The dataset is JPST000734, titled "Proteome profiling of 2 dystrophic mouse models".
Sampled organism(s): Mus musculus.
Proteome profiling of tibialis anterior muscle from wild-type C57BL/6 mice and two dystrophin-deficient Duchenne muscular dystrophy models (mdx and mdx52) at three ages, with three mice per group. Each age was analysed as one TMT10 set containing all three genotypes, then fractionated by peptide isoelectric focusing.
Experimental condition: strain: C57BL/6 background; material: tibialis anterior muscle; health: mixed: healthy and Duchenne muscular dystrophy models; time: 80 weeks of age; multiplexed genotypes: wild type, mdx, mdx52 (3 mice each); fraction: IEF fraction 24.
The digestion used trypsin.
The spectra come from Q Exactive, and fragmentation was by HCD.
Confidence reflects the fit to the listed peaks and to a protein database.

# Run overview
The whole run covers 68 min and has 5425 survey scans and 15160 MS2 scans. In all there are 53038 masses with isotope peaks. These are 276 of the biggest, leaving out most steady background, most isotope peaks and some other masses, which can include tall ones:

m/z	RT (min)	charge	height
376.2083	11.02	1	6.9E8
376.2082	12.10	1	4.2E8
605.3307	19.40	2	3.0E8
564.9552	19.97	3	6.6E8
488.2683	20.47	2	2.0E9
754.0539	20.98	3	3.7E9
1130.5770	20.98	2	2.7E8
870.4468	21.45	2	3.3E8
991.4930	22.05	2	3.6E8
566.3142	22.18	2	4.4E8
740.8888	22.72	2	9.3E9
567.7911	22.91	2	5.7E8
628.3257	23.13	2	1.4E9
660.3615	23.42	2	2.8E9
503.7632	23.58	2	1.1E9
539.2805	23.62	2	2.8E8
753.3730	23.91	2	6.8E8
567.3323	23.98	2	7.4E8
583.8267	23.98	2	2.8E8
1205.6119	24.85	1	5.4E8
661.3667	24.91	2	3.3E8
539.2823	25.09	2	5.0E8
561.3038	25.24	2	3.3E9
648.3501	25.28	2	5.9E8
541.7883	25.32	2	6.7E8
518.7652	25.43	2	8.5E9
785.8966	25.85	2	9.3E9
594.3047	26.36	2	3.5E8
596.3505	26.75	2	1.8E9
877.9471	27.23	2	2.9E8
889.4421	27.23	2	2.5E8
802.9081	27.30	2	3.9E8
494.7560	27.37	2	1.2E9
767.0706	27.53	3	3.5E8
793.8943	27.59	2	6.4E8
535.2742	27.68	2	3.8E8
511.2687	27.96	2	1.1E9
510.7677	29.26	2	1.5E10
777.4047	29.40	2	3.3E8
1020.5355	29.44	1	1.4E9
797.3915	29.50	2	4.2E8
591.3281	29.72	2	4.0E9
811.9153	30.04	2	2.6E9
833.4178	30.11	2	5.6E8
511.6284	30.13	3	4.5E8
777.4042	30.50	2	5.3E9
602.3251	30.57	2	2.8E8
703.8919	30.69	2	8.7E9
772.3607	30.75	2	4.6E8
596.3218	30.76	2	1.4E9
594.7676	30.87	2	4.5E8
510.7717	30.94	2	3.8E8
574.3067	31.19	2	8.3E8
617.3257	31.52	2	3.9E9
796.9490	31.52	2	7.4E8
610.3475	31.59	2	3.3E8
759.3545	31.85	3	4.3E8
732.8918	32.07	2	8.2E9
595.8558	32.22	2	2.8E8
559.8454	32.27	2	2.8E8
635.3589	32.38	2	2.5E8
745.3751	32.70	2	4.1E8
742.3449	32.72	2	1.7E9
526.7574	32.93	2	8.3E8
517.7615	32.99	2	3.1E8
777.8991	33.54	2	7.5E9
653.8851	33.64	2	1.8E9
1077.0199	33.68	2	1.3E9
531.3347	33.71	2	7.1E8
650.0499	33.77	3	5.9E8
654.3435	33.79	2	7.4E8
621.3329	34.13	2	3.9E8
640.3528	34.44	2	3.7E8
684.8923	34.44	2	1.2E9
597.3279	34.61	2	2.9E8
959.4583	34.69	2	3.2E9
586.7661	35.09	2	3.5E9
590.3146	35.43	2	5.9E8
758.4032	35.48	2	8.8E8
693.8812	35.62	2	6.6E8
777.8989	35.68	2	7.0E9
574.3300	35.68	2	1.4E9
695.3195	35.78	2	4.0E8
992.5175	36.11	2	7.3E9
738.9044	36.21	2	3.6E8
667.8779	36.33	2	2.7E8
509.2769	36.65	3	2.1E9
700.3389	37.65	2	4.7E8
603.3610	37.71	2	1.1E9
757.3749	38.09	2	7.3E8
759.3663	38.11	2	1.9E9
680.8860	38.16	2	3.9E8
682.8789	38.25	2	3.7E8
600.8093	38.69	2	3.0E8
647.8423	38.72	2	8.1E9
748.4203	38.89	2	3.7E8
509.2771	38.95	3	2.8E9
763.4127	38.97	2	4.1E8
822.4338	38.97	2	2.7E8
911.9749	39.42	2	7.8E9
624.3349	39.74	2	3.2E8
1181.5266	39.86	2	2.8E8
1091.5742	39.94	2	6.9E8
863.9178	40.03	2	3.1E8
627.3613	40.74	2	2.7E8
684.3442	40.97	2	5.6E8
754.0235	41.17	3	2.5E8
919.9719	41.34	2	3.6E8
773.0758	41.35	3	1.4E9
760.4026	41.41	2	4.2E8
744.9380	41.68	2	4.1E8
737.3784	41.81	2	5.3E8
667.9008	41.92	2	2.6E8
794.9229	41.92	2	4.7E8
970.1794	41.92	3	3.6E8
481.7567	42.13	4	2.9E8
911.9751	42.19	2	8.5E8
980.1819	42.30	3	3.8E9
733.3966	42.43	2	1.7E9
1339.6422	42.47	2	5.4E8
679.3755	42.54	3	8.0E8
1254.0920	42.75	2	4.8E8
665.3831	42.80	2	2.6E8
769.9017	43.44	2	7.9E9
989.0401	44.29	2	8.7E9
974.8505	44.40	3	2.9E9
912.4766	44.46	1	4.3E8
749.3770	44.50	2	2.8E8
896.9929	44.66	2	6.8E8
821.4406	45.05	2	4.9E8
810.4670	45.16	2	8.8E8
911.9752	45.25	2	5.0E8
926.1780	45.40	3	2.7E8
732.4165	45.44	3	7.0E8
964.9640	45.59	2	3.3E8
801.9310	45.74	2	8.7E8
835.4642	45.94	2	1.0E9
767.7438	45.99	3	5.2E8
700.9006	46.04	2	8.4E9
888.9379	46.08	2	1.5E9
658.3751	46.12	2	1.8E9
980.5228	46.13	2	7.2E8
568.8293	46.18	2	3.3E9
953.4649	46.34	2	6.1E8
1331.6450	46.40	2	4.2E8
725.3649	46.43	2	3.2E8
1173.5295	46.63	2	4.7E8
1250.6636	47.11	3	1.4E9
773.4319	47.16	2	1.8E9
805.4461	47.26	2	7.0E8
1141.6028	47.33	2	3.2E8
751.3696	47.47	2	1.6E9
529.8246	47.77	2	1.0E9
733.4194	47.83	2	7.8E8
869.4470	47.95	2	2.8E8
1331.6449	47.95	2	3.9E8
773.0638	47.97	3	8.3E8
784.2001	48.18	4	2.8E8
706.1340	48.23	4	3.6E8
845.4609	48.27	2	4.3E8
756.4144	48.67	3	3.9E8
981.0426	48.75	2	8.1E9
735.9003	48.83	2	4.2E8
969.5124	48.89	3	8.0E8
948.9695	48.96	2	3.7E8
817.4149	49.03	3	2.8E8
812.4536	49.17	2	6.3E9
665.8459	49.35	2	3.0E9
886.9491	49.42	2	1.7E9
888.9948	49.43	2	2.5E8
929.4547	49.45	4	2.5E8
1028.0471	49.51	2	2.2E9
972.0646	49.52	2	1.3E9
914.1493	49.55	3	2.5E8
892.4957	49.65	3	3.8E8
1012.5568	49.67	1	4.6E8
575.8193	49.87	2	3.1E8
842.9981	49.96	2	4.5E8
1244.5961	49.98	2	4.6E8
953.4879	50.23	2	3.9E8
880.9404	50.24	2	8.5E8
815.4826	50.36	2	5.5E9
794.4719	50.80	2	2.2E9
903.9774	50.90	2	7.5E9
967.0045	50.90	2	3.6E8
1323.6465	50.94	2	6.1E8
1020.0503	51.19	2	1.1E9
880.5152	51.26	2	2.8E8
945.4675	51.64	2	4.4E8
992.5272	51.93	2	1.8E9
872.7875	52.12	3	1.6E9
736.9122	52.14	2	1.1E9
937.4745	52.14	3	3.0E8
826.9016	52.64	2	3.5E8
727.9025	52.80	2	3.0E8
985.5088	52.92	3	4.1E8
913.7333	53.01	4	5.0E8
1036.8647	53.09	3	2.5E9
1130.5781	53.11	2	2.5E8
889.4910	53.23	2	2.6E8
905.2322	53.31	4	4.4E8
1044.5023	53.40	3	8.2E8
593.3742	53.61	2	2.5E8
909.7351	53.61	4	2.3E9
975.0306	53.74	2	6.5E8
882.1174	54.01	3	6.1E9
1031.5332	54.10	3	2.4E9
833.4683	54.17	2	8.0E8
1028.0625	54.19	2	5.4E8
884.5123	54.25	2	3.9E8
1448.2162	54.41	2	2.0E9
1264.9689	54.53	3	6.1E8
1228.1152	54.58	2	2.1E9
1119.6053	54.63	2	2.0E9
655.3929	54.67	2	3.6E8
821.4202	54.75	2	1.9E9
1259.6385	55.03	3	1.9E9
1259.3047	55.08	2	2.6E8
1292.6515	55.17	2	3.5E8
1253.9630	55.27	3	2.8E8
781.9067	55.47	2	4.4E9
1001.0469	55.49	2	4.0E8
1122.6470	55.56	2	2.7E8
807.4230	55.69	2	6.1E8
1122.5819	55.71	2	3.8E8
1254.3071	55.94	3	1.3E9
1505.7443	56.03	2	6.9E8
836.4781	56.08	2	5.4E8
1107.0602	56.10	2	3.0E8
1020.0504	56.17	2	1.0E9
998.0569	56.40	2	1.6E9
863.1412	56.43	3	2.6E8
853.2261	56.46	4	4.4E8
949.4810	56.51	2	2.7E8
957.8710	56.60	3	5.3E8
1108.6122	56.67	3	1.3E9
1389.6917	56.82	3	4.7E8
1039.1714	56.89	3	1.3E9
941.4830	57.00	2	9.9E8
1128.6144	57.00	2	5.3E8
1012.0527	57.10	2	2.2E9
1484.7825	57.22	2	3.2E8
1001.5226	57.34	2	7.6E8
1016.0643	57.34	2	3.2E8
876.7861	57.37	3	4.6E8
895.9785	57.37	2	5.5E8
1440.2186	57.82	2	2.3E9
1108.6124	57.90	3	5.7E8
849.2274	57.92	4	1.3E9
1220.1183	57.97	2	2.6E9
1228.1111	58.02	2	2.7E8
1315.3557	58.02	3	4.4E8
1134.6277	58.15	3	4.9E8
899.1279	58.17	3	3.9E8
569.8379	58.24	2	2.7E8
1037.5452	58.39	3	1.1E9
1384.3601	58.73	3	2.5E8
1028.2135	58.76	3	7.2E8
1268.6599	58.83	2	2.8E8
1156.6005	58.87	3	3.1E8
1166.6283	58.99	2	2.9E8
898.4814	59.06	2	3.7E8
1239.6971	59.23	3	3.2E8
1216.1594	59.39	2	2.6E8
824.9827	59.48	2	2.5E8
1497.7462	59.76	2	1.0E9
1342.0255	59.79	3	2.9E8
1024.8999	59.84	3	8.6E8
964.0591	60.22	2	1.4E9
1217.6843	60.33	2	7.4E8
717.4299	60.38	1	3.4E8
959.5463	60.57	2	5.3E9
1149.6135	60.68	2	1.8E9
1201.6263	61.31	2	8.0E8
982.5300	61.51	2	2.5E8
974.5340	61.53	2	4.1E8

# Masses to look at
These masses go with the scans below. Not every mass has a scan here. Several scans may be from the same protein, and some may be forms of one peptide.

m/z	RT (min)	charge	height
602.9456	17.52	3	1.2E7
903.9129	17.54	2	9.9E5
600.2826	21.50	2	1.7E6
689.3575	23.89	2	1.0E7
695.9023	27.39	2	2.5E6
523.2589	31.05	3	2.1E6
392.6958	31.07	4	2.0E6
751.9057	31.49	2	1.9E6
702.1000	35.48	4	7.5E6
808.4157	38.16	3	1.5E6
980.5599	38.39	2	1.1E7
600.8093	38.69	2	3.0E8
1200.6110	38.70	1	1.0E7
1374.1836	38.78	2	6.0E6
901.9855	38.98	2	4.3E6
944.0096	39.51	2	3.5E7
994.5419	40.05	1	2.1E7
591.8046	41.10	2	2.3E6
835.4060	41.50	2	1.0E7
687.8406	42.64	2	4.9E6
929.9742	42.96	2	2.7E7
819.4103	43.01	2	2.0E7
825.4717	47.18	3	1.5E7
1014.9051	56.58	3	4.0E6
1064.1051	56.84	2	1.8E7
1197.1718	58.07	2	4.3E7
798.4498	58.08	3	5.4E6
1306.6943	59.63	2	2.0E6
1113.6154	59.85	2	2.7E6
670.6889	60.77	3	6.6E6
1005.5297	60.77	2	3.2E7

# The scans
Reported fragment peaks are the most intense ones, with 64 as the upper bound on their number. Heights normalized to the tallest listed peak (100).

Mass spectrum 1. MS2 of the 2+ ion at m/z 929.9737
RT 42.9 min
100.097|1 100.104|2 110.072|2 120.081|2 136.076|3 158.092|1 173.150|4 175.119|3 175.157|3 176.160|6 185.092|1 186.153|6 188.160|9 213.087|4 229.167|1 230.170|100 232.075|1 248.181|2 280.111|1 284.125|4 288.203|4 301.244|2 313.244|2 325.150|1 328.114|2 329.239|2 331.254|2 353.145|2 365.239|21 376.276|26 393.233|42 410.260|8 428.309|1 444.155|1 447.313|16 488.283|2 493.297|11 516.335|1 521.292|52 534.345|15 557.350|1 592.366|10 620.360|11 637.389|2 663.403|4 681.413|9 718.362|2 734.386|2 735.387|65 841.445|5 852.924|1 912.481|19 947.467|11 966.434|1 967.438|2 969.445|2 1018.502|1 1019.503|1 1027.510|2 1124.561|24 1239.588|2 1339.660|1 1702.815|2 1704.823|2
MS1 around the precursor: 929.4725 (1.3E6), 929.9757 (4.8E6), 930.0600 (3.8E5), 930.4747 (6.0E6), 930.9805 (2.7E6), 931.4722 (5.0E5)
Putative IDs: {"(+229.16)-YQVDPDAC(+57.02)FSAK(+229.16)": 0.99}
Fragment ions: 120.08 is Imm-F, 136.08 is Imm-Y, 185.09 is internal-DP-CO, 213.09 is internal-DP, 230.17 is whole tag, 232.08 is internal-AC(+57.02), 284.13 is internal-PDA, 328.11 is internal-DPD, 365.24 is a1, 376.28 is y1, 393.23 is b1, 444.16 is internal-PDAC(+57.02), 447.31 is y2, 493.30 is a2, 516.34 is y3-H2O, 521.29 is b2, 534.35 is y3, 592.37 is a3, 620.36 is b3, 663.40 is y4-H2O, 681.41 is y4, 718.36 is b4-NH3, 735.39 is b4, 841.45 is y5, 912.48 is y6, 947.47 is b6, 1018.50 is b7, 1019.50 is b7 M+1, 1027.51 is y7, 1124.56 is y8, 1239.59 is y9

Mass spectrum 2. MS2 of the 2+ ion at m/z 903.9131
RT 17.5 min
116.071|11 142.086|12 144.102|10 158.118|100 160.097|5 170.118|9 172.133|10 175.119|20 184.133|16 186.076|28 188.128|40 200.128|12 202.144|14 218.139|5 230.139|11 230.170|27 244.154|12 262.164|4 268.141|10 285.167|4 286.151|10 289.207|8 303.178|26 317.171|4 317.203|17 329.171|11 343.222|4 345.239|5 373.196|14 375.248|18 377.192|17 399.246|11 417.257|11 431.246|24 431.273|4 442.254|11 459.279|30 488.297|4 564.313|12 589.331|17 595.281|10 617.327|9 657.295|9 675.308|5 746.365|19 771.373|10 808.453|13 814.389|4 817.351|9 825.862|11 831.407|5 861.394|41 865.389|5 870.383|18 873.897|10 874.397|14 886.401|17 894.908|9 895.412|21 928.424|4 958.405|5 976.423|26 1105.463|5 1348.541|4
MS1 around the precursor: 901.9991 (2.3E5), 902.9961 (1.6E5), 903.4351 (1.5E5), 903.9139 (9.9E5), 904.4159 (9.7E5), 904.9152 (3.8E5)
Putative IDs: {"(+229.16)-SNWEDDEQDRQR": 0.99}
Fragment ions: 175.12 is y1, 230.17 is whole tag, 285.17 is y2-H2O, 286.15 is y2-NH3, 289.21 is a1, 303.18 is y2, 317.20 is b1, 431.25 is b2, 442.25 is y3-NH3, 459.28 is y3, 589.33 is a3, 617.33 is b3, 746.37 is b4, 831.41 is y6, 861.39 is b5, 894.91 is p-H2O++, 928.42 is y7-H2O, 958.41 is b6-H2O, 976.42 is b6, 1105.46 is b7, 1348.54 is b9

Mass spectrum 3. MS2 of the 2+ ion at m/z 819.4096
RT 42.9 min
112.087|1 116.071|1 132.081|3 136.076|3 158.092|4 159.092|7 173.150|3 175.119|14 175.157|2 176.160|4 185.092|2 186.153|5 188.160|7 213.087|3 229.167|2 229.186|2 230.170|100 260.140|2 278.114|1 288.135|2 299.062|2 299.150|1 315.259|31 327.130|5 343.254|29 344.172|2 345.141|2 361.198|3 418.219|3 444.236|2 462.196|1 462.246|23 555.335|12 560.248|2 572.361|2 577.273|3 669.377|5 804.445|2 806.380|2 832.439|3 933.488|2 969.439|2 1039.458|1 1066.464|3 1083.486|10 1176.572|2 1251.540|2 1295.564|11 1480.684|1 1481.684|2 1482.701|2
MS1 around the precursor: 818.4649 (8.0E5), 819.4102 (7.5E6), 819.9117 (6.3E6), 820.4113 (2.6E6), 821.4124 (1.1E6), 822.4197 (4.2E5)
Putative IDs: {"(+229.16)-LPDNYTQDTWR": 0.99}
Fragment ions: 112.09 is Imm-R-NH3, 136.08 is Imm-Y, 158.09 is y1-NH3, 159.09 is Imm-W, 175.12 is y1, 185.09 is internal-PD-CO, 213.09 is internal-PD, 230.17 is whole tag, 260.14 is internal-TW-CO, 278.11 is internal-NY, 288.14 is internal-TW, 315.26 is a1, 327.13 is internal-PDN, 343.25 is b1, 344.17 is y2-NH3, 345.14 is internal-TQD, 361.20 is y2, 444.24 is y3-H2O, 462.25 is y3, 555.34 is b3, 560.25 is y4-NH3, 577.27 is y4, 669.38 is b4, 804.45 is a5, 806.38 is y6, 832.44 is b5, 933.49 is b6, 969.44 is y7, 1066.46 is y8-NH3, 1083.49 is y8, 1176.57 is b8, 1295.56 is y10

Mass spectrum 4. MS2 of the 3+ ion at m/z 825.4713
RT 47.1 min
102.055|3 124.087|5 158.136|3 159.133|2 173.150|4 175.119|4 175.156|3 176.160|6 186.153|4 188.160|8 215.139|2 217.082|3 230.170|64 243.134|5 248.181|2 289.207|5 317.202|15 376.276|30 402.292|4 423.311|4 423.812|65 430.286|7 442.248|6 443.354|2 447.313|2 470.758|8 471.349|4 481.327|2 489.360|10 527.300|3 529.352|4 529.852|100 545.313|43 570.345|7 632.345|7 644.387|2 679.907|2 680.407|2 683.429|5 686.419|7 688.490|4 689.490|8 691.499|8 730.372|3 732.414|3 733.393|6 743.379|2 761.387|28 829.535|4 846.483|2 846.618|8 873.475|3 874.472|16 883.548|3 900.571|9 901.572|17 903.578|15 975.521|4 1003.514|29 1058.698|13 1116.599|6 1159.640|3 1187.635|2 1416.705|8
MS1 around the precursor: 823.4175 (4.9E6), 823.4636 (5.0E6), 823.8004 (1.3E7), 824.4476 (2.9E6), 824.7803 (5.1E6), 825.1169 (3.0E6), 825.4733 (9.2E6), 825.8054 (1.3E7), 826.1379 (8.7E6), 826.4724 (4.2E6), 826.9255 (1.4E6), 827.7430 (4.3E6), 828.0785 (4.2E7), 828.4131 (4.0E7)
Putative IDs: {"(+229.16)-SLDSELEIANDPDK(+229.16)IK(+229.16)": 0.99}
Fragment ions: 102.06 is Imm-E, 215.14 is internal-EL-CO, 217.08 is internal-SE, 230.17 is whole tag, 243.13 is internal-EL, 289.21 is a1, 317.20 is b1, 376.28 is y1, 402.29 is a2, 423.81 is y3++, 430.29 is b2, 471.35 is y2-H2O, 481.33 is y4++, 489.36 is y2, 527.30 is b3-H2O, 529.85 is y5++, 545.31 is b3, 570.35 is internal-PDK(+229.16), 632.35 is b4, 644.39 is y7++, 679.91 is y8++, 680.41 is y8++ M+1, 683.43 is internal-PDK(+229.16)I, 733.39 is a5, 743.38 is b5-H2O, 761.39 is b5, 846.48 is a6, 846.62 is y3, 874.47 is b6, 975.52 is a7, 1003.51 is b7, 1058.70 is y5, 1116.60 is b8, 1159.64 is a9, 1187.64 is b9, 1416.71 is b11

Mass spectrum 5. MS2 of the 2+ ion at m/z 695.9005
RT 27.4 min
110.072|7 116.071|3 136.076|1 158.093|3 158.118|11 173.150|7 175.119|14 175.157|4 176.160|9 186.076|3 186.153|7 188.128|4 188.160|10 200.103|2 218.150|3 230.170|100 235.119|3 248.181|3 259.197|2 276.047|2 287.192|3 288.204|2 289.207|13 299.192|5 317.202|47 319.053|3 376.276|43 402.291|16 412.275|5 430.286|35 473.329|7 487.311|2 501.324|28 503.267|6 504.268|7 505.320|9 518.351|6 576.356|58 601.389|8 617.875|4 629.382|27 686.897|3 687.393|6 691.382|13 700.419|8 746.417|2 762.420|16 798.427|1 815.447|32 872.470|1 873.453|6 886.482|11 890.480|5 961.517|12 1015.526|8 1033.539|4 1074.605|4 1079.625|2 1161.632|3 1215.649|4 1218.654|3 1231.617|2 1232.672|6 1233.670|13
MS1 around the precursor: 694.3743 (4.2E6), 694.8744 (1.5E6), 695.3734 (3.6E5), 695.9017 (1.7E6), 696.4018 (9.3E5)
Putative IDs: {"(+229.16)-SLAQADAEK(+229.16)": 0.99}
Fragment ions: 200.10 is internal-AQ, 230.17 is whole tag, 289.21 is a1, 317.20 is b1, 376.28 is y1, 402.29 is a2, 412.28 is b2-H2O, 430.29 is b2, 473.33 is a3, 487.31 is y2-H2O, 501.32 is b3, 505.32 is y2, 576.36 is y3, 601.39 is a4, 629.38 is b4, 686.90 is p-H2O++, 687.39 is p-NH3++, 691.38 is y4, 700.42 is b5, 762.42 is y5, 798.43 is b6-NH3, 815.45 is b6, 872.47 is y6-H2O, 873.45 is y6-NH3, 886.48 is b7, 890.48 is y6, 961.52 is y7, 1015.53 is b8, 1074.61 is y8

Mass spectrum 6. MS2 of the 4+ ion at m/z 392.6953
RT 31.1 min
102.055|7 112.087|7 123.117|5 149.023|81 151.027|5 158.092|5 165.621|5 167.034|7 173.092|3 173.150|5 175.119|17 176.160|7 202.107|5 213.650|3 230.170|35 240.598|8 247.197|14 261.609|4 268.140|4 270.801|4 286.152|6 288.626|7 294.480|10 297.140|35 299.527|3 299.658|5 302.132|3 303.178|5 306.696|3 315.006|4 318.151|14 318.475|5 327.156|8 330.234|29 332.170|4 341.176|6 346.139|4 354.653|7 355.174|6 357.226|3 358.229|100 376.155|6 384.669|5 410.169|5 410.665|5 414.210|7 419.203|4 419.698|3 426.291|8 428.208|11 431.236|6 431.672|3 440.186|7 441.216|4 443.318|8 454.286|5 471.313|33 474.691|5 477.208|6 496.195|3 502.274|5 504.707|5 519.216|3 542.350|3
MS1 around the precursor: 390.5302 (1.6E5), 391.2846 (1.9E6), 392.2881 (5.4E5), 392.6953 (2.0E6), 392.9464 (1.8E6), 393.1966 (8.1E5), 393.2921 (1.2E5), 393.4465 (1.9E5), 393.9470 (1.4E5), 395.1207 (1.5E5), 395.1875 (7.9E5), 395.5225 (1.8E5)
Putative IDs: {"(+229.16)-QLAEEDLAQQR, carrying a calcium ion in place of two protons (+37.947 Da) at an undetermined site": 0.90}
Fragment ions: 102.06 is Imm-E, 112.09 is Imm-R-NH3, 158.09 is y1-NH3, 175.12 is y1, 230.17 is whole tag, 286.15 is y2-NH3, 303.18 is y2, 330.23 is a1, 358.23 is b1, 376.16 is y6-NH3++, 384.67 is y6++, 414.21 is y3-NH3, 431.24 is y3, 440.19 is y7-H2O++, 443.32 is a2, 454.29 is b2-NH3, 471.31 is b2, 502.27 is y4, 504.71 is y8-H2O++, 542.35 is b3

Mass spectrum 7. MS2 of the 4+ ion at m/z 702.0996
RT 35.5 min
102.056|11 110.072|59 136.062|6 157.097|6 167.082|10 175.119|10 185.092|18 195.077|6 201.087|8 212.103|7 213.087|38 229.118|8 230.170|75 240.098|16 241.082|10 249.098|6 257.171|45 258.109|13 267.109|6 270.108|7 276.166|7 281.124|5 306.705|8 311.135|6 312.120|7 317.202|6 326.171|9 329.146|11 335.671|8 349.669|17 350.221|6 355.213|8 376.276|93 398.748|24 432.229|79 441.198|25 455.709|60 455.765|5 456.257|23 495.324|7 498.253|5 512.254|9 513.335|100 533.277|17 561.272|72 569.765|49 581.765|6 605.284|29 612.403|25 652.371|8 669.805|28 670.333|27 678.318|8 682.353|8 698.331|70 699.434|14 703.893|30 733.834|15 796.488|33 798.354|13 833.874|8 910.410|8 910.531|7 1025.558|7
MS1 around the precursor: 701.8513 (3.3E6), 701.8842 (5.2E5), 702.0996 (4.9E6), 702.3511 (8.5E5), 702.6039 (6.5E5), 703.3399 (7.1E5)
Putative IDs: {"(+229.16)-SDEHPDLDAEQEALDNPSVHK(+229.16) as its M+1 isotope": 0.99}
Fragment ions: 102.06 is Imm-E, 110.07 is Imm-H, 157.10 is internal-PS-CO, 167.08 is internal-PS-H2O, 185.09 is internal-PS, 201.09 is internal-AE, 212.10 is internal-NP, 213.09 is internal-PD, 229.12 is internal-DL, 230.17 is whole tag, 240.10 is internal-EQ-H2O, 249.10 is internal-EH-H2O, 257.17 is y2++, 258.11 is internal-EQ, 267.11 is internal-EH, 306.71 is y3++, 311.14 is internal-AEQ-H2O, 317.20 is b1, 326.17 is internal-PDL, 329.15 is internal-AEQ, 349.67 is b4++, 350.22 is y4++, 376.28 is y1, 398.75 is y5++, 432.23 is b2, 441.20 is internal-PDLD, 455.71 is b6++, 455.77 is y6++, 495.32 is y2-H2O, 512.25 is b7++, 513.34 is y2, 533.28 is a3, 561.27 is b3, 569.77 is b8++, 605.28 is b9++, 612.40 is y3, 669.81 is b10++, 670.33 is a4, 698.33 is b4, 699.43 is y4, 733.83 is b11++, 796.49 is y5, 798.35 is b12++, 833.87 is b13++, 910.41 is b6, 910.53 is y6, 1025.56 is y7

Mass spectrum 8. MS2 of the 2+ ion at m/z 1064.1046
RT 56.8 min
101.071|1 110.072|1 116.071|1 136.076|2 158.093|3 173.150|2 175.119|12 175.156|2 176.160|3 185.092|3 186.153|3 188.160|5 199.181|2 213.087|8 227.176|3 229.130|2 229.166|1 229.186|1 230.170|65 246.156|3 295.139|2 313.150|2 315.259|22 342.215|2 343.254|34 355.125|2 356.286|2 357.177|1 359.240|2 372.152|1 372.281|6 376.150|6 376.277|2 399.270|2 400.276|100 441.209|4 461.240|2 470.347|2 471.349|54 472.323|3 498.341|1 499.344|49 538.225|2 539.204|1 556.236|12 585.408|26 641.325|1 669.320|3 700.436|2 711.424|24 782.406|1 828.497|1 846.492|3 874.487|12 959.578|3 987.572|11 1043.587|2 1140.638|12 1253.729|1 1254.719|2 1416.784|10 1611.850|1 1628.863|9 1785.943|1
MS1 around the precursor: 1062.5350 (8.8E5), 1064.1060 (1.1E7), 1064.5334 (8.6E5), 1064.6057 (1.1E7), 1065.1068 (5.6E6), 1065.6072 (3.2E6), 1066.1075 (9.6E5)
Putative IDs: {"(+229.16)-LGVPDYIPSQQDILLAR": 0.99}
Fragment ions: 101.07 is Imm-Q, 136.08 is Imm-Y, 158.09 is y1-NH3, 175.12 is y1, 185.09 is internal-PS, 199.18 is internal-IL-CO, 213.09 is internal-PD, 227.18 is internal-IL, 229.13 is y2-NH3, 230.17 is whole tag, 246.16 is y2, 295.14 is internal-PSQ-H2O, 313.15 is internal-PSQ, 315.26 is a1, 342.22 is y3-NH3, 343.25 is b1, 357.18 is internal-QDI, 359.24 is y3, 372.15 is internal-QQD, 372.28 is a2, 376.15 is internal-PDY, 400.28 is b2, 441.21 is internal-PSQQ, 461.24 is internal-YIPS, 471.35 is a3, 472.32 is y4, 499.34 is b3, 556.24 is internal-PSQQD, 585.41 is y5, 669.32 is internal-PSQQDI, 700.44 is y6, 711.42 is b5, 828.50 is y7, 846.49 is a6, 874.49 is b6, 959.58 is a7, 987.57 is b7, 1043.59 is y9, 1140.64 is y10, 1253.73 is y11, 1416.78 is y12, 1611.85 is y14-NH3, 1628.86 is y14

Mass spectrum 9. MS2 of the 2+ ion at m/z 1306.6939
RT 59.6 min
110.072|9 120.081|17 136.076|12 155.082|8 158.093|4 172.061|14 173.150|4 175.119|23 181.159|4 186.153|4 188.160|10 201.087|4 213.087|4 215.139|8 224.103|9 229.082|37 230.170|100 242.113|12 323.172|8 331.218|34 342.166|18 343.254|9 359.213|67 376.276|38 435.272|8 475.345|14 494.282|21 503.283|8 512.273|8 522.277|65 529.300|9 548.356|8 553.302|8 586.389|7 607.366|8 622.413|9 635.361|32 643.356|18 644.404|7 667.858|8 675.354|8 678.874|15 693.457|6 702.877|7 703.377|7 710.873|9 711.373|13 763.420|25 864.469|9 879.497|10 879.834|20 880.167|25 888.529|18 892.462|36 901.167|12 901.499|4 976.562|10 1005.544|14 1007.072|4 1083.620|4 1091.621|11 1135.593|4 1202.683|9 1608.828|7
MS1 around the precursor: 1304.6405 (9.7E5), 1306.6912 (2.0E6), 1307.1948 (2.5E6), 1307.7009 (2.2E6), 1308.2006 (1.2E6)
Putative IDs: {"(+229.16)-EYIQEIEFENLSPGSVIIFR": 0.99}
Fragment ions: 120.08 is Imm-F, 136.08 is Imm-Y, 155.08 is internal-PG, 158.09 is y1-NH3, 175.12 is y1, 224.10 is internal-SPG-H2O, 230.17 is whole tag, 242.11 is internal-SPG, 331.22 is a1, 359.21 is b1, 435.27 is y3, 494.28 is a2, 522.28 is b2, 548.36 is y4, 607.37 is a3, 635.36 is b3, 763.42 is b4, 864.47 is a5, 888.53 is y8, 892.46 is b5, 1005.54 is b6, 1202.68 is y11

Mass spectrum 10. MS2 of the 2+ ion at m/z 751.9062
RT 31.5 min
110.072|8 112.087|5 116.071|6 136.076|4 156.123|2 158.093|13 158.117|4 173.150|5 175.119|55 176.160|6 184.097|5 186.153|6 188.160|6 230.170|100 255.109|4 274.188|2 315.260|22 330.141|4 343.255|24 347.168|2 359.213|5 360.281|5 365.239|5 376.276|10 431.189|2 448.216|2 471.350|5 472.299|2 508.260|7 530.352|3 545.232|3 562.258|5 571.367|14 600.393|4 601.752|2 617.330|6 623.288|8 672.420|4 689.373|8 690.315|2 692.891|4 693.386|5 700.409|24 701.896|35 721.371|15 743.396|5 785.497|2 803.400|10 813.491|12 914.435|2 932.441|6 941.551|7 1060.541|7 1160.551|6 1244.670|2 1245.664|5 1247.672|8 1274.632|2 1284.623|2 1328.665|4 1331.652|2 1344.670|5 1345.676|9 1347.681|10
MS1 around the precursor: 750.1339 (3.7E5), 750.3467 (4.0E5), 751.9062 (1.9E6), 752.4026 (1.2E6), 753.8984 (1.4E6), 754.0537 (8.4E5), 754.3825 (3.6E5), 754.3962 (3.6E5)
Putative IDs: {"(+229.16)-IK(+100.02)EIQNTGDR": 0.90}
Fragment ions: 112.09 is Imm-R-NH3, 158.09 is y1-NH3, 175.12 is y1, 230.17 is whole tag, 315.26 is a1, 330.14 is y3-NH3, 343.26 is b1, 347.17 is y3, 431.19 is y4-NH3, 448.22 is y4, 545.23 is y5-NH3, 562.26 is y5, 571.37 is b2, 672.42 is a3, 690.32 is y6, 700.41 is b3, 743.40 is p-NH3++, 785.50 is a4, 803.40 is y7, 813.49 is b4, 914.44 is y8-H2O, 932.44 is y8, 941.55 is b5, 1160.55 is y9

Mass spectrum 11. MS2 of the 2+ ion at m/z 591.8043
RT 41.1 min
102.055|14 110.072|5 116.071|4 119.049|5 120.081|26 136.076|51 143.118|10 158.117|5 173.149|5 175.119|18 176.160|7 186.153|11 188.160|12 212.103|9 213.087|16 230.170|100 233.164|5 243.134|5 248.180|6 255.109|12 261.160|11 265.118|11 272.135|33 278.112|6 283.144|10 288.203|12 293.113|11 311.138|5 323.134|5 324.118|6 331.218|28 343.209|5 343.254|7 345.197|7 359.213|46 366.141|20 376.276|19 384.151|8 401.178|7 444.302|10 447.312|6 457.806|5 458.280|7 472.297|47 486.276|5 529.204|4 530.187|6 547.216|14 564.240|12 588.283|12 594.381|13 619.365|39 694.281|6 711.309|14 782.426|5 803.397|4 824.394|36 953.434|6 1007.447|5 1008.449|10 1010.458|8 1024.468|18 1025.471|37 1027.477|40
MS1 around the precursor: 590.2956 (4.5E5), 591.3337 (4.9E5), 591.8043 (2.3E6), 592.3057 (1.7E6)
Putative IDs: {"(+229.16)-ELFYED(-18.01)R": 0.90}
Fragment ions: 102.06 is Imm-E, 120.08 is Imm-F, 136.08 is Imm-Y, 175.12 is y1, 230.17 is whole tag, 233.16 is internal-LF-CO, 255.11 is y2-NH3, 261.16 is internal-LF, 265.12 is internal-YE-CO, 272.14 is y2, 283.14 is internal-FY-CO, 293.11 is internal-YE, 311.14 is internal-FY, 331.22 is a1, 359.21 is b1, 384.15 is y3-NH3, 401.18 is y3, 444.30 is a2, 472.30 is b2, 547.22 is y4-NH3, 564.24 is y4, 619.37 is b3, 694.28 is y5-NH3, 711.31 is y5, 782.43 is b4, 824.39 is y6

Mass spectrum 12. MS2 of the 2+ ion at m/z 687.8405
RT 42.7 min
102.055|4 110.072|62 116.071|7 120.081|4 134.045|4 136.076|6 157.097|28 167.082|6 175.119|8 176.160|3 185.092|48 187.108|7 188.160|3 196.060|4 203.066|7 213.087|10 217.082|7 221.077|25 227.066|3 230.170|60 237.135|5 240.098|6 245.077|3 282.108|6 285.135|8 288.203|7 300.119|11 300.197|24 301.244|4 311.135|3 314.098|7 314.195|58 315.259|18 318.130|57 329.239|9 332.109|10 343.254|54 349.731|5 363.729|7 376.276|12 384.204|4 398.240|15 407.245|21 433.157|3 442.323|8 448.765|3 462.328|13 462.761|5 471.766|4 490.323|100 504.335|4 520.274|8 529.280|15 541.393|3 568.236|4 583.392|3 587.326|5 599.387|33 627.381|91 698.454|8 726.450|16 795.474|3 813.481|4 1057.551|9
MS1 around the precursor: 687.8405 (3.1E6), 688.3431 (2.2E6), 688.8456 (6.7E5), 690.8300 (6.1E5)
Putative IDs: {"(+229.16)-LFHVSEDPSD": 0.99}
Fragment ions: 102.06 is Imm-E, 110.07 is Imm-H, 120.08 is Imm-F, 134.05 is y1, 157.10 is internal-PS-CO, 167.08 is internal-PS-H2O, 185.09 is internal-PS, 187.11 is internal-VS, 203.07 is y2-H2O, 213.09 is internal-DP, 217.08 is internal-SE, 221.08 is y2, 227.07 is internal-ED-H2O, 230.17 is whole tag, 237.14 is internal-HV, 245.08 is internal-ED, 285.14 is internal-FH, 300.12 is y3-H2O, 314.10 is internal-SED-H2O, 315.26 is a1, 318.13 is y3, 332.11 is internal-SED, 343.25 is b1, 384.20 is internal-FHV, 398.24 is b5-H2O++, 407.25 is b5++, 433.16 is y4, 462.33 is a2, 462.76 is b6-H2O++, 471.77 is b6++, 490.32 is b2, 520.27 is b7-H2O++, 529.28 is b7++, 599.39 is a3, 627.38 is b3, 698.45 is a4, 726.45 is b4, 795.47 is b5-H2O, 813.48 is b5, 1057.55 is b7

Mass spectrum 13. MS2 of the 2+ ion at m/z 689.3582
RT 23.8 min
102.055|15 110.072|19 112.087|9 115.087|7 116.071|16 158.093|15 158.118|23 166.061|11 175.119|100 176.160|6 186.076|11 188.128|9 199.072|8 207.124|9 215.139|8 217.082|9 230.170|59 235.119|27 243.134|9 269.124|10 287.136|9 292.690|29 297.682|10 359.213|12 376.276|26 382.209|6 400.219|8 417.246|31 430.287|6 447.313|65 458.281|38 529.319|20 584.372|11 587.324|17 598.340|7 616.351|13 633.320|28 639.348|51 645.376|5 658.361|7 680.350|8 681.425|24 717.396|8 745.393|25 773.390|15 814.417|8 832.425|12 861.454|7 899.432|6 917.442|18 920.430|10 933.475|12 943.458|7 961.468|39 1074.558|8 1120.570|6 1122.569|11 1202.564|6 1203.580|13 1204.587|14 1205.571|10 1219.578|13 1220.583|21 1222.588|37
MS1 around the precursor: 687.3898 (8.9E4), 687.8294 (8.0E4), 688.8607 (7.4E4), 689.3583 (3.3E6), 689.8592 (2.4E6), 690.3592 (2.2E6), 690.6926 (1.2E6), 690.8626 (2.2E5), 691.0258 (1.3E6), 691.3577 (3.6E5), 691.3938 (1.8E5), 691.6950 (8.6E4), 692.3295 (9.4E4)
Putative IDs: {"(+229.16)-K(+100.02)ASESELER": 0.90}
Fragment ions: 102.06 is Imm-E, 112.09 is Imm-R-NH3, 158.09 is y1-NH3, 175.12 is y1, 230.17 is whole tag, 287.14 is y2-NH3, 400.22 is y3-NH3, 417.25 is y3, 430.29 is a1, 458.28 is b1, 529.32 is b2, 598.34 is b3-H2O, 616.35 is b3, 633.32 is y5, 680.35 is p-H2O++, 717.40 is a4, 745.39 is b4, 814.42 is b5-H2O, 832.43 is b5, 920.43 is y8, 933.48 is a6, 943.46 is b6-H2O, 961.47 is b6, 1074.56 is b7

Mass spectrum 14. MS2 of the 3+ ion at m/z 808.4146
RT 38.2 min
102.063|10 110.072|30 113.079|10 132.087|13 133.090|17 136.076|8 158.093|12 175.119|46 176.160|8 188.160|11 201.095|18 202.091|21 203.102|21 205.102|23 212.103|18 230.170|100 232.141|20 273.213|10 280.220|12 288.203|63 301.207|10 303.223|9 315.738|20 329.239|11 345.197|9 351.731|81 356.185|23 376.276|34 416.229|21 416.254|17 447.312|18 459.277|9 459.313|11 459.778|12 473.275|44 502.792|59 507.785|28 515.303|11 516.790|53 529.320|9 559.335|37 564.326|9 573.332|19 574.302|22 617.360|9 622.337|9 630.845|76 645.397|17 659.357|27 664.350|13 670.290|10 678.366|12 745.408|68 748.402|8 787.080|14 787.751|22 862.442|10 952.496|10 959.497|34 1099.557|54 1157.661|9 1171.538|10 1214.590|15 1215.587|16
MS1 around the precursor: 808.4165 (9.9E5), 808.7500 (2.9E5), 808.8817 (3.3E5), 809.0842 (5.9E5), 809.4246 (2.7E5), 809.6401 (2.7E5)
Putative IDs: {"(+229.16)-K(+229.16)DENSIN(+0.98)GM(+15.99)PNMTVELR": 0.90}
Fragment ions: 158.09 is y1-NH3, 175.12 is y1, 230.17 is whole tag, 288.20 is y2, 351.73 is b2++, 416.25 is b3++, 473.28 is b4++, 507.79 is b5-H2O++, 516.79 is b5++, 564.33 is b6-H2O++, 573.33 is b6++, 617.36 is y5, 622.34 is b7-NH3++, 630.85 is b7++, 659.36 is b8++, 748.40 is y6, 787.08 is p-CH4SO+++, 862.44 is y7, 959.50 is y8, 1099.56 is y10-CH4SO, 1214.59 is y11-CH4SO, 1215.59 is y11-CH4SO M+1

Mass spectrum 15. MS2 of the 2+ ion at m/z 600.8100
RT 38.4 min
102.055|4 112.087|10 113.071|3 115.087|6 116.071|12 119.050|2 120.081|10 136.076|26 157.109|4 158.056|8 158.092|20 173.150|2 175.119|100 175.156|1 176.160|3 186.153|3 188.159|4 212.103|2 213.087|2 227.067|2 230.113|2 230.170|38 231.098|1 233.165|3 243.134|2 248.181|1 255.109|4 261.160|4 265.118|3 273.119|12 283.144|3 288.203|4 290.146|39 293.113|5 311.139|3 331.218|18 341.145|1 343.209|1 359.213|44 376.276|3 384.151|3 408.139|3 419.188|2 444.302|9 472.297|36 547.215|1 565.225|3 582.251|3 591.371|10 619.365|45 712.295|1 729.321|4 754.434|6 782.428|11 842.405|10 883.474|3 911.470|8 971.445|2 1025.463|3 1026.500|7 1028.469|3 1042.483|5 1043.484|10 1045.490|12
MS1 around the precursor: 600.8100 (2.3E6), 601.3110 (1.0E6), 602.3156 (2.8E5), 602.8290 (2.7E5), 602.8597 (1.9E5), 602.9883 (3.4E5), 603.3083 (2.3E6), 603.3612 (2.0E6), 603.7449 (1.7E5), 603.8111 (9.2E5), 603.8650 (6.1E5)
Compared with scan 11, the neutral mass is about 18.01 Da heavier. Recurring here: that scan's b1, b2, b3, b4 and y1. Shifted by that mass: that scan's y2 to 290.15, y3 to 419.19, y4 to 582.25, y5 to 729.32, y6 to 842.41.
Putative IDs: {"(+229.16)-ELFYEDR": 0.99}
Fragment ions: 102.06 is Imm-E, 112.09 is Imm-R-NH3, 120.08 is Imm-F, 136.08 is Imm-Y, 157.11 is y1-H2O, 158.09 is y1-NH3, 175.12 is y1, 230.17 is whole tag, 233.17 is internal-LF-CO, 261.16 is internal-LF, 265.12 is internal-YE-CO, 273.12 is y2-NH3, 283.14 is internal-FY-CO, 290.15 is y2, 293.11 is internal-YE, 311.14 is internal-FY, 331.22 is a1, 359.21 is b1, 408.14 is internal-YED, 419.19 is y3, 444.30 is a2, 472.30 is b2, 565.23 is y4-NH3, 582.25 is y4, 591.37 is a3, 619.37 is b3, 712.30 is y5-NH3, 729.32 is y5, 754.43 is a4, 782.43 is b4, 842.41 is y6, 883.47 is a5, 911.47 is b5, 1026.50 is b6

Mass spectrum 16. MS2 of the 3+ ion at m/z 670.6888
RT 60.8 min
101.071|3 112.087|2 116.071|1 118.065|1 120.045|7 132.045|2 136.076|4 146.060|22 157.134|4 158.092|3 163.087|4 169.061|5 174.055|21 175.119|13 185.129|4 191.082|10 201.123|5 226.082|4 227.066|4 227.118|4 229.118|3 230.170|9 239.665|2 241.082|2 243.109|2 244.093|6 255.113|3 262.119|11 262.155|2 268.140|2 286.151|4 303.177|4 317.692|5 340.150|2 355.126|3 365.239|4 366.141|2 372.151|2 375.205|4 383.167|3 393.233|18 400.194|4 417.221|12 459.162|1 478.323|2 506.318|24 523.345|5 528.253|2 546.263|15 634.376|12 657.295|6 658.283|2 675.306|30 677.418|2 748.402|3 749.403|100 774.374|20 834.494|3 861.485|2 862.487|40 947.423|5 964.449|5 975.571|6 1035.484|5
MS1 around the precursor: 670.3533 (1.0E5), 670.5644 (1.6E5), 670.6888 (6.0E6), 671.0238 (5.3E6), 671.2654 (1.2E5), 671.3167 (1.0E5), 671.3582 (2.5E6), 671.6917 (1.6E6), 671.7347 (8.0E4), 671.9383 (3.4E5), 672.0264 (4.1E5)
Putative IDs: {"(+229.16)-YLQDLLAW(+3.99)VEENQR": 0.90}
Fragment ions: 101.07 is Imm-Q, 112.09 is Imm-R-NH3, 136.08 is Imm-Y, 157.13 is internal-LA-CO, 158.09 is y1-NH3, 175.12 is y1, 185.13 is internal-LA, 201.12 is internal-DL-CO, 229.12 is internal-DL, 230.17 is whole tag, 243.11 is internal-NQ, 244.09 is internal-QD, 262.12 is internal-AW(+3.99), 286.15 is y2-NH3, 303.18 is y2, 365.24 is a1, 372.15 is internal-ENQ, 375.21 is internal-LAW(+3.99), 393.23 is b1, 400.19 is y3-NH3, 417.22 is y3, 478.32 is a2, 506.32 is b2, 528.25 is y4-H2O, 546.26 is y4, 634.38 is b3, 657.30 is y5-H2O, 658.28 is y5-NH3, 675.31 is y5, 749.40 is b4, 774.37 is y6, 834.49 is a5, 862.49 is b5, 947.42 is y7-NH3, 964.45 is y7, 975.57 is b6, 1035.48 is y8

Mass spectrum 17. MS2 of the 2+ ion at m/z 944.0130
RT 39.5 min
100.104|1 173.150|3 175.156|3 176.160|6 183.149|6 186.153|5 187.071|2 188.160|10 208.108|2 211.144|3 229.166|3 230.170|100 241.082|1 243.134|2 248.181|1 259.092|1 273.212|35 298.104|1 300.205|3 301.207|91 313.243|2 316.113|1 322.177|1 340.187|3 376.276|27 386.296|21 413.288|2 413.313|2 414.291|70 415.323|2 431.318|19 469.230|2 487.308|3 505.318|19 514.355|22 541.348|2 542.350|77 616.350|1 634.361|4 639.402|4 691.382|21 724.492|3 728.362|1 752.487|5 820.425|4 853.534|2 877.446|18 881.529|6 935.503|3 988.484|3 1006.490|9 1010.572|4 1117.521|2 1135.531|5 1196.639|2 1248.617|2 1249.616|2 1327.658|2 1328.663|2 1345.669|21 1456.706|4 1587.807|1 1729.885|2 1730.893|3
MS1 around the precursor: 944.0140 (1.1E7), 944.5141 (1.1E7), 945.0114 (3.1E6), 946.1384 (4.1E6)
Putative IDs: {"(+229.16)-ALQPLEEGEGEEK(+229.16)": 0.99}
Fragment ions: 183.15 is internal-PL-CO, 187.07 is internal-EG, 211.14 is internal-PL, 230.17 is whole tag, 241.08 is internal-EE-H2O, 243.13 is internal-LE, 259.09 is internal-EE, 273.21 is a1, 298.10 is internal-EEG-H2O, 301.21 is b1, 316.11 is internal-EEG, 322.18 is internal-PLE-H2O, 340.19 is internal-PLE, 376.28 is y1, 386.30 is a2, 414.29 is b2, 469.23 is internal-PLEE, 487.31 is y2-H2O, 505.32 is y2, 514.36 is a3, 542.35 is b3, 616.35 is y3-H2O, 634.36 is y3, 639.40 is b4, 691.38 is y4, 724.49 is a5, 728.36 is y11-H2O++, 752.49 is b5, 820.43 is y5, 853.53 is a6, 877.45 is y6, 881.53 is b6, 935.50 is p-NH3++, 988.48 is y7-H2O, 1006.49 is y7, 1010.57 is b7, 1117.52 is y8-H2O, 1135.53 is y8, 1196.64 is b9, 1248.62 is y9, 1249.62 is y9 M+1, 1327.66 is y10-H2O, 1328.66 is y10-H2O M+1, 1345.67 is y10, 1456.71 is y11-NH3

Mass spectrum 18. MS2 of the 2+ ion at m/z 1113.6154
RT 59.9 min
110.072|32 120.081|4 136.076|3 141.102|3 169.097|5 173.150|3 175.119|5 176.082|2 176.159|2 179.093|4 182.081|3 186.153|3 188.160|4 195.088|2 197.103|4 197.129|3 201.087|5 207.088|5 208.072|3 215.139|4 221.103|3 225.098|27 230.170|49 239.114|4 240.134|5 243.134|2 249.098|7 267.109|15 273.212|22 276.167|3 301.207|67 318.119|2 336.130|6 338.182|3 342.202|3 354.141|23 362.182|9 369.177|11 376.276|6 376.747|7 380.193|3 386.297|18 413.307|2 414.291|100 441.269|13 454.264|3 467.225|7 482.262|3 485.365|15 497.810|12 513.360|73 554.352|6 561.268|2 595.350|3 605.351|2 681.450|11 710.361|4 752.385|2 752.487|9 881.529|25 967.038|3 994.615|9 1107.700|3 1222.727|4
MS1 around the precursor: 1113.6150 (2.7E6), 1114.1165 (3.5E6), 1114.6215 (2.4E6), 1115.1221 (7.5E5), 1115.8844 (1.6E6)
Putative IDs: {"(+229.16)-ALVPAAELLDSGVISHELY": 0.99}
Fragment ions: 110.07 is Imm-H, 136.08 is Imm-Y, 141.10 is internal-PA-CO, 169.10 is internal-PA, 182.08 is y1, 197.10 is internal-SH-CO, 197.13 is internal-VP, 201.09 is internal-AE, 207.09 is internal-SH-H2O, 215.14 is internal-EL-CO, 225.10 is internal-SH, 230.17 is whole tag, 239.11 is internal-HE-CO, 240.13 is internal-PAA, 243.13 is internal-EL, 249.10 is internal-HE-H2O, 267.11 is internal-HE, 273.21 is a1, 301.21 is b1, 336.13 is internal-SHE-H2O, 338.18 is internal-ISH, 342.20 is internal-LLD, 354.14 is internal-SHE, 362.18 is internal-HEL-H2O, 369.18 is internal-PAAE, 380.19 is internal-HEL, 386.30 is a2, 414.29 is b2, 467.23 is internal-ISHE, 482.26 is internal-PAAEL, 485.37 is a3, 513.36 is b3, 561.27 is y4, 681.45 is b5, 752.49 is b6, 881.53 is b7, 994.62 is b8, 1107.70 is b9, 1222.73 is b10

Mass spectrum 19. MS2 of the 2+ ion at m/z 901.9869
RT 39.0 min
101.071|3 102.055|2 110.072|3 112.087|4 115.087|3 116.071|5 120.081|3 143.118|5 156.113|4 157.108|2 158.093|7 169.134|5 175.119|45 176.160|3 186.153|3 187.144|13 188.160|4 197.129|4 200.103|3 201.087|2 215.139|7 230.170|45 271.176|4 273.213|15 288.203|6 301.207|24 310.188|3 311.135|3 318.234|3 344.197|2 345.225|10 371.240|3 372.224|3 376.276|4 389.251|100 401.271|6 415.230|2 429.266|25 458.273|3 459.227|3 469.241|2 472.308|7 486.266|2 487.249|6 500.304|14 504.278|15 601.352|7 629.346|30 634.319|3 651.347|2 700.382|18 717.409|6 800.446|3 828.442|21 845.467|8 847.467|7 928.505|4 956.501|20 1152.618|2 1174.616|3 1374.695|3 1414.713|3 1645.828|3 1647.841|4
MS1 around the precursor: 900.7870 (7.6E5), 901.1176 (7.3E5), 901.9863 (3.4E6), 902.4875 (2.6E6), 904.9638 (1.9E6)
Putative IDs: {"(+229.16)-AQAEAQQPVFN(+0.98)TLR": 0.99}
Fragment ions: 101.07 is Imm-Q, 102.06 is Imm-E, 112.09 is Imm-R-NH3, 120.08 is Imm-F, 157.11 is y1-H2O, 158.09 is y1-NH3, 169.13 is internal-PV-CO, 175.12 is y1, 187.14 is internal-TL-CO, 197.13 is internal-PV, 200.10 is internal-QA, 201.09 is internal-AE, 215.14 is internal-TL, 230.17 is whole tag, 271.18 is y2-NH3, 273.21 is a1, 288.20 is y2, 301.21 is b1, 344.20 is internal-PVF, 371.24 is y3-H2O, 372.22 is y3-NH3, 389.25 is y3, 401.27 is a2, 415.23 is y7-H2O++, 429.27 is b2, 459.23 is internal-PVFN(+0.98), 472.31 is a3, 486.27 is y4-H2O, 487.25 is y4-NH3, 500.30 is b3, 504.28 is y4, 601.35 is a4, 629.35 is b4, 634.32 is y5-NH3, 651.35 is y5, 700.38 is b5, 800.45 is a6, 828.44 is b6, 847.47 is y7, 928.51 is a7, 956.50 is b7, 1152.62 is b9, 1174.62 is y10, 1374.70 is y12, 1414.71 is b11

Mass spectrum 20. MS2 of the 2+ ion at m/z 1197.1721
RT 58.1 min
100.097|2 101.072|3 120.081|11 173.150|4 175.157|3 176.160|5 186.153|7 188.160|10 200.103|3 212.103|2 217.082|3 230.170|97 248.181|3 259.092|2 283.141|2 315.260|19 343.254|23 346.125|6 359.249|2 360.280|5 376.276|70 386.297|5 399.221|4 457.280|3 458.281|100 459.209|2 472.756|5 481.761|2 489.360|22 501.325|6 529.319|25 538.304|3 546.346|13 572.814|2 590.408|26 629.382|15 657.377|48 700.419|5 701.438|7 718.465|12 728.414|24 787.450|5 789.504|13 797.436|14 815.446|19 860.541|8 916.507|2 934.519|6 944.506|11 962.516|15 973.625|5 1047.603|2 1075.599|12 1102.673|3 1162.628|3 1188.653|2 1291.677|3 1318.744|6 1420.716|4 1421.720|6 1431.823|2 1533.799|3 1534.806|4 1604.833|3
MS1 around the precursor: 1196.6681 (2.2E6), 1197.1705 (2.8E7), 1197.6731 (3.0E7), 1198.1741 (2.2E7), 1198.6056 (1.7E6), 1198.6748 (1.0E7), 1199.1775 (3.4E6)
Putative IDs: {"(+229.16)-LDAQASFLSEELAAQTIK(+229.16)": 0.99}
Fragment ions: 101.07 is Imm-Q, 120.08 is Imm-F, 200.10 is internal-AQ, 217.08 is internal-SE, 230.17 is whole tag, 259.09 is internal-EE, 315.26 is a1, 343.25 is b1, 346.13 is internal-SEE, 359.25 is y1-NH3, 376.28 is y1, 458.28 is b2, 459.21 is internal-LSEE, 489.36 is y2, 501.33 is a3, 529.32 is b3, 590.41 is y3, 629.38 is a4, 657.38 is b4, 700.42 is a5, 701.44 is y4-NH3, 718.47 is y4, 728.41 is b5, 787.45 is a6, 789.50 is y5, 797.44 is b6-H2O, 815.45 is b6, 860.54 is y6, 934.52 is a7, 944.51 is b7-H2O, 962.52 is b7, 973.63 is y7, 1047.60 is a8, 1075.60 is b8, 1102.67 is y8, 1162.63 is b9, 1188.65 is p-NH3++, 1291.68 is b10, 1318.74 is y10, 1420.72 is b11, 1421.72 is b11 M+1, 1431.82 is y11, 1533.80 is b12, 1534.81 is b12 M+1, 1604.83 is b13

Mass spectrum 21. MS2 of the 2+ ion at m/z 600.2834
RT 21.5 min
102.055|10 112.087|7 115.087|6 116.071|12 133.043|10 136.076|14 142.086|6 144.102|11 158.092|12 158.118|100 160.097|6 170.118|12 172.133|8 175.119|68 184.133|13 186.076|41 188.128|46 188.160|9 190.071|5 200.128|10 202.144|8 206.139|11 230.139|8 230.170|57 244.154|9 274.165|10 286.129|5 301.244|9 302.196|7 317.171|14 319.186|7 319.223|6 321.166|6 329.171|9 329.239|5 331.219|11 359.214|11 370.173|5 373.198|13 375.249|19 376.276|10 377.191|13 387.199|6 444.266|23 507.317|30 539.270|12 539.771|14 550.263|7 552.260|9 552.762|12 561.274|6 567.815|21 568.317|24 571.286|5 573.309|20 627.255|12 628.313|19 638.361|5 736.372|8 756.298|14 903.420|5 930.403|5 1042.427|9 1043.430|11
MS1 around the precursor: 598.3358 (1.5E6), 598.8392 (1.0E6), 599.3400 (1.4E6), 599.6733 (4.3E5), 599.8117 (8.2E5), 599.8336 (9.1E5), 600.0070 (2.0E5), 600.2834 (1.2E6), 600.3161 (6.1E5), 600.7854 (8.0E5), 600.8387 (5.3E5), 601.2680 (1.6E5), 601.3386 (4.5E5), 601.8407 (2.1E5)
Putative IDs: {"(+229.16)-VDEYC(+57.02)ER": 0.98}
Fragment ions: 102.06 is Imm-E, 112.09 is Imm-R-NH3, 133.04 is Imm-C(cam), 136.08 is Imm-Y, 158.09 is y1-NH3, 175.12 is y1, 230.17 is whole tag, 301.24 is a1, 329.24 is b1, 444.27 is b2, 573.31 is b3, 627.26 is y4, 736.37 is b4, 756.30 is y5

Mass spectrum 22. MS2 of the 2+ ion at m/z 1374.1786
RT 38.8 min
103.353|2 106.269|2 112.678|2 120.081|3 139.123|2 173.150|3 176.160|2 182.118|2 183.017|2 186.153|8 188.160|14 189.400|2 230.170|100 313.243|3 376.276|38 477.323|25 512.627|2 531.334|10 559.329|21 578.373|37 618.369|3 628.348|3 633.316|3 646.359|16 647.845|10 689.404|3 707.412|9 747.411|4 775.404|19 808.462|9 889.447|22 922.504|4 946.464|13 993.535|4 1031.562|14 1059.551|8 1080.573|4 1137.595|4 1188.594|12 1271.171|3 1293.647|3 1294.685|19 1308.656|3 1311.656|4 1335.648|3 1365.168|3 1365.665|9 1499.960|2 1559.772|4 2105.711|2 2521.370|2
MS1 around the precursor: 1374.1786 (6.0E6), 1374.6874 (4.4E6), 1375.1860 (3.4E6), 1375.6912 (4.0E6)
Putative IDs: {"(+229.16)-TK(+100.02)SENGLEFTSSGSANTETTK(+229.16)": 0.90}
Fragment ions: 120.08 is Imm-F, 230.17 is whole tag, 376.28 is y1, 477.32 is y2, 531.33 is a2, 559.33 is b2, 578.37 is y3, 618.37 is a3, 628.35 is b3-H2O, 646.36 is b3, 689.40 is y4-H2O, 707.41 is y4, 747.41 is a4, 775.40 is b4, 808.46 is y5, 889.45 is b5, 922.50 is y6, 946.46 is b6, 993.54 is y7, 1031.56 is a7, 1059.55 is b7, 1080.57 is y8, 1137.60 is y9, 1188.59 is b8, 1293.65 is y11-H2O, 1311.66 is y11, 1365.17 is p-H2O++, 1365.67 is p-NH3++, 1559.77 is y13

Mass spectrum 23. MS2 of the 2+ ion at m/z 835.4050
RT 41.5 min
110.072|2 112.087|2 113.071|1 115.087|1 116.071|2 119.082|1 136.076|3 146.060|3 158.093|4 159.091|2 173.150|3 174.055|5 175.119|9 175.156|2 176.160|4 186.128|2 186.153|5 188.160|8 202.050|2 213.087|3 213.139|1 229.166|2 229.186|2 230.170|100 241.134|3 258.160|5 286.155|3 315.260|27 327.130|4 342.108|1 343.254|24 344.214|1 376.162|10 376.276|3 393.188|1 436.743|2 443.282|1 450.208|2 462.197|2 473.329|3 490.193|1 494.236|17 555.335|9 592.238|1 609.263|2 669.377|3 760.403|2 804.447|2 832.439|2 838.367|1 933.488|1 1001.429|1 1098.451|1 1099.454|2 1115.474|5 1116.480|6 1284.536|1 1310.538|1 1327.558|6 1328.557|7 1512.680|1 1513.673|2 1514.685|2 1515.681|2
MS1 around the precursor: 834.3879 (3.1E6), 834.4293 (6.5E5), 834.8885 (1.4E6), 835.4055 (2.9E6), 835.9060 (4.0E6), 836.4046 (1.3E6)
Compared with scan 3, the neutral mass is about 31.99 Da heavier. Shared peaks include that scan's b1, b3, b4, b5, b6 and y1. Shifted by that mass: scan 3's y2 to 393.19, y3 to 494.24, y4 to 609.26, y6 to 838.37, y7 to 1001.43.
Putative IDs: {"(+229.16)-LPDNYTQDTW(+31.99)R": 0.90}
Fragment ions: 112.09 is Imm-R-NH3, 136.08 is Imm-Y, 158.09 is y1-NH3, 159.09 is Imm-W, 175.12 is y1, 230.17 is whole tag, 315.26 is a1, 327.13 is internal-PDN, 343.25 is b1, 376.16 is y2-NH3, 393.19 is y2, 490.19 is internal-PDNY, 494.24 is y3, 555.34 is b3, 592.24 is y4-NH3, 609.26 is y4, 669.38 is b4, 804.45 is a5, 832.44 is b5, 838.37 is y6, 933.49 is b6, 1001.43 is y7, 1098.45 is y8-NH3, 1099.45 is y8-NH3 M+1, 1115.47 is y8, 1116.48 is y8 M+1, 1310.54 is y10-NH3, 1327.56 is y10, 1328.56 is y10 M+1

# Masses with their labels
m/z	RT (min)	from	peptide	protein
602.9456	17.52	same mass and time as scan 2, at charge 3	(+229.16)-SNWEDDEQDRQR	Dnajb6
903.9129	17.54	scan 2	(+229.16)-SNWEDDEQDRQR	Dnajb6
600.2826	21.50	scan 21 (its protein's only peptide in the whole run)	(+229.16)-VDEYC(+57.02)ER	Sema3g (rests on one peptide)
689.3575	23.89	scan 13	(+229.16)-K(+100.02)ASESELER	Plec
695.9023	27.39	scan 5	(+229.16)-SLAQADAEK(+229.16)	Plec
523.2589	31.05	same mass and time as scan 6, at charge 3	(+229.16)-QLAEEDLAQQR, carrying a calcium ion in place of two protons (+37.947 Da) at an undetermined site	Plec
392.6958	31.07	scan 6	(+229.16)-QLAEEDLAQQR plus a calcium ion in place of two protons (+37.947 Da), site not determined	Plec
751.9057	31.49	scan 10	(+229.16)-IK(+100.02)EIQNTGDR	Plec
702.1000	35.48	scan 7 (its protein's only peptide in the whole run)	(+229.16)-SDEHPDLDAEQEALDNPSVHK(+229.16) as its M+1 isotope	Gtdc1 (rests on one peptide)
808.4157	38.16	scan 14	(+229.16)-K(+229.16)DENSIN(+0.98)GM(+15.99)PNMTVELR	Agl
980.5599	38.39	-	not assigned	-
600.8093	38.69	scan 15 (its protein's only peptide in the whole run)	(+229.16)-ELFYEDR	Fhl3 (rests on one peptide)
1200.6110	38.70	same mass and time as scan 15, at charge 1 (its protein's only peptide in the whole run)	(+229.16)-ELFYEDR	Fhl3 (rests on one peptide)
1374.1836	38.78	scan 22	(+229.16)-TK(+100.02)SENGLEFTSSGSANTETTK(+229.16)	Vdac1
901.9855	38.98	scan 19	(+229.16)-AQAEAQQPVFN(+0.98)TLR	Plec
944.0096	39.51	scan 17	(+229.16)-ALQPLEEGEGEEK(+229.16)	Mvp
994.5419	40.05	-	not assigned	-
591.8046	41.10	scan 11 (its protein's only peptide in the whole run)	(+229.16)-ELFYED(-18.01)R	Fhl3 (rests on one peptide)
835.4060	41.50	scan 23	(+229.16)-LPDNYTQDTW(+31.99)R	Cul4a
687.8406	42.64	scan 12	(+229.16)-LFHVSEDPSD	Agl
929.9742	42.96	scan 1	(+229.16)-YQVDPDAC(+57.02)FSAK(+229.16)	Vdac1
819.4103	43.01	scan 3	(+229.16)-LPDNYTQDTWR	Cul4a
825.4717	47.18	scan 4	(+229.16)-SLDSELEIANDPDK(+229.16)IK(+229.16)	Dst
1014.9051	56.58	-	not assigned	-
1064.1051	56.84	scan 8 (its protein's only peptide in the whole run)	(+229.16)-LGVPDYIPSQQDILLAR	Gna13 (rests on one peptide)
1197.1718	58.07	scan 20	(+229.16)-LDAQASFLSEELAAQTIK(+229.16)	Itih1
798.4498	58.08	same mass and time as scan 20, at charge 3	(+229.16)-LDAQASFLSEELAAQTIK(+229.16)	Itih1
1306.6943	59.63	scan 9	(+229.16)-EYIQEIEFENLSPGSVIIFR	Agl
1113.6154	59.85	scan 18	(+229.16)-ALVPAAELLDSGVISHELY	Plec
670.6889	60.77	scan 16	(+229.16)-YLQDLLAW(+3.99)VEENQR	Plec
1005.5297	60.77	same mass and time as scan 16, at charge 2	(+229.16)-YLQDLLAW(+3.99)VEENQR	Plec

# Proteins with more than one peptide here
- Scans 1 and 22: 2 peptides of Non-selective voltage-gated ion channel VDAC1 (Vdac1, Q60932). These scans cover residues 46-66 and 238-249 of its 296 residues.
- Scans 5, 6, 10, 13, 16, 18 and 19: 7 peptides of Plectin (Plec, Q9QXS1). These scans cover residues 669-682, 817-826, 1282-1295, 1801-1809, 2045-2053, 2440-2450 and 3123-3141 of its 4691 residues.
- Scans 9, 12 and 14: 3 peptides of Glycogen debranching enzyme (Agl, F8VPN4). These scans cover residues 791-807, 830-849 and 1338-1347 of its 1532 residues.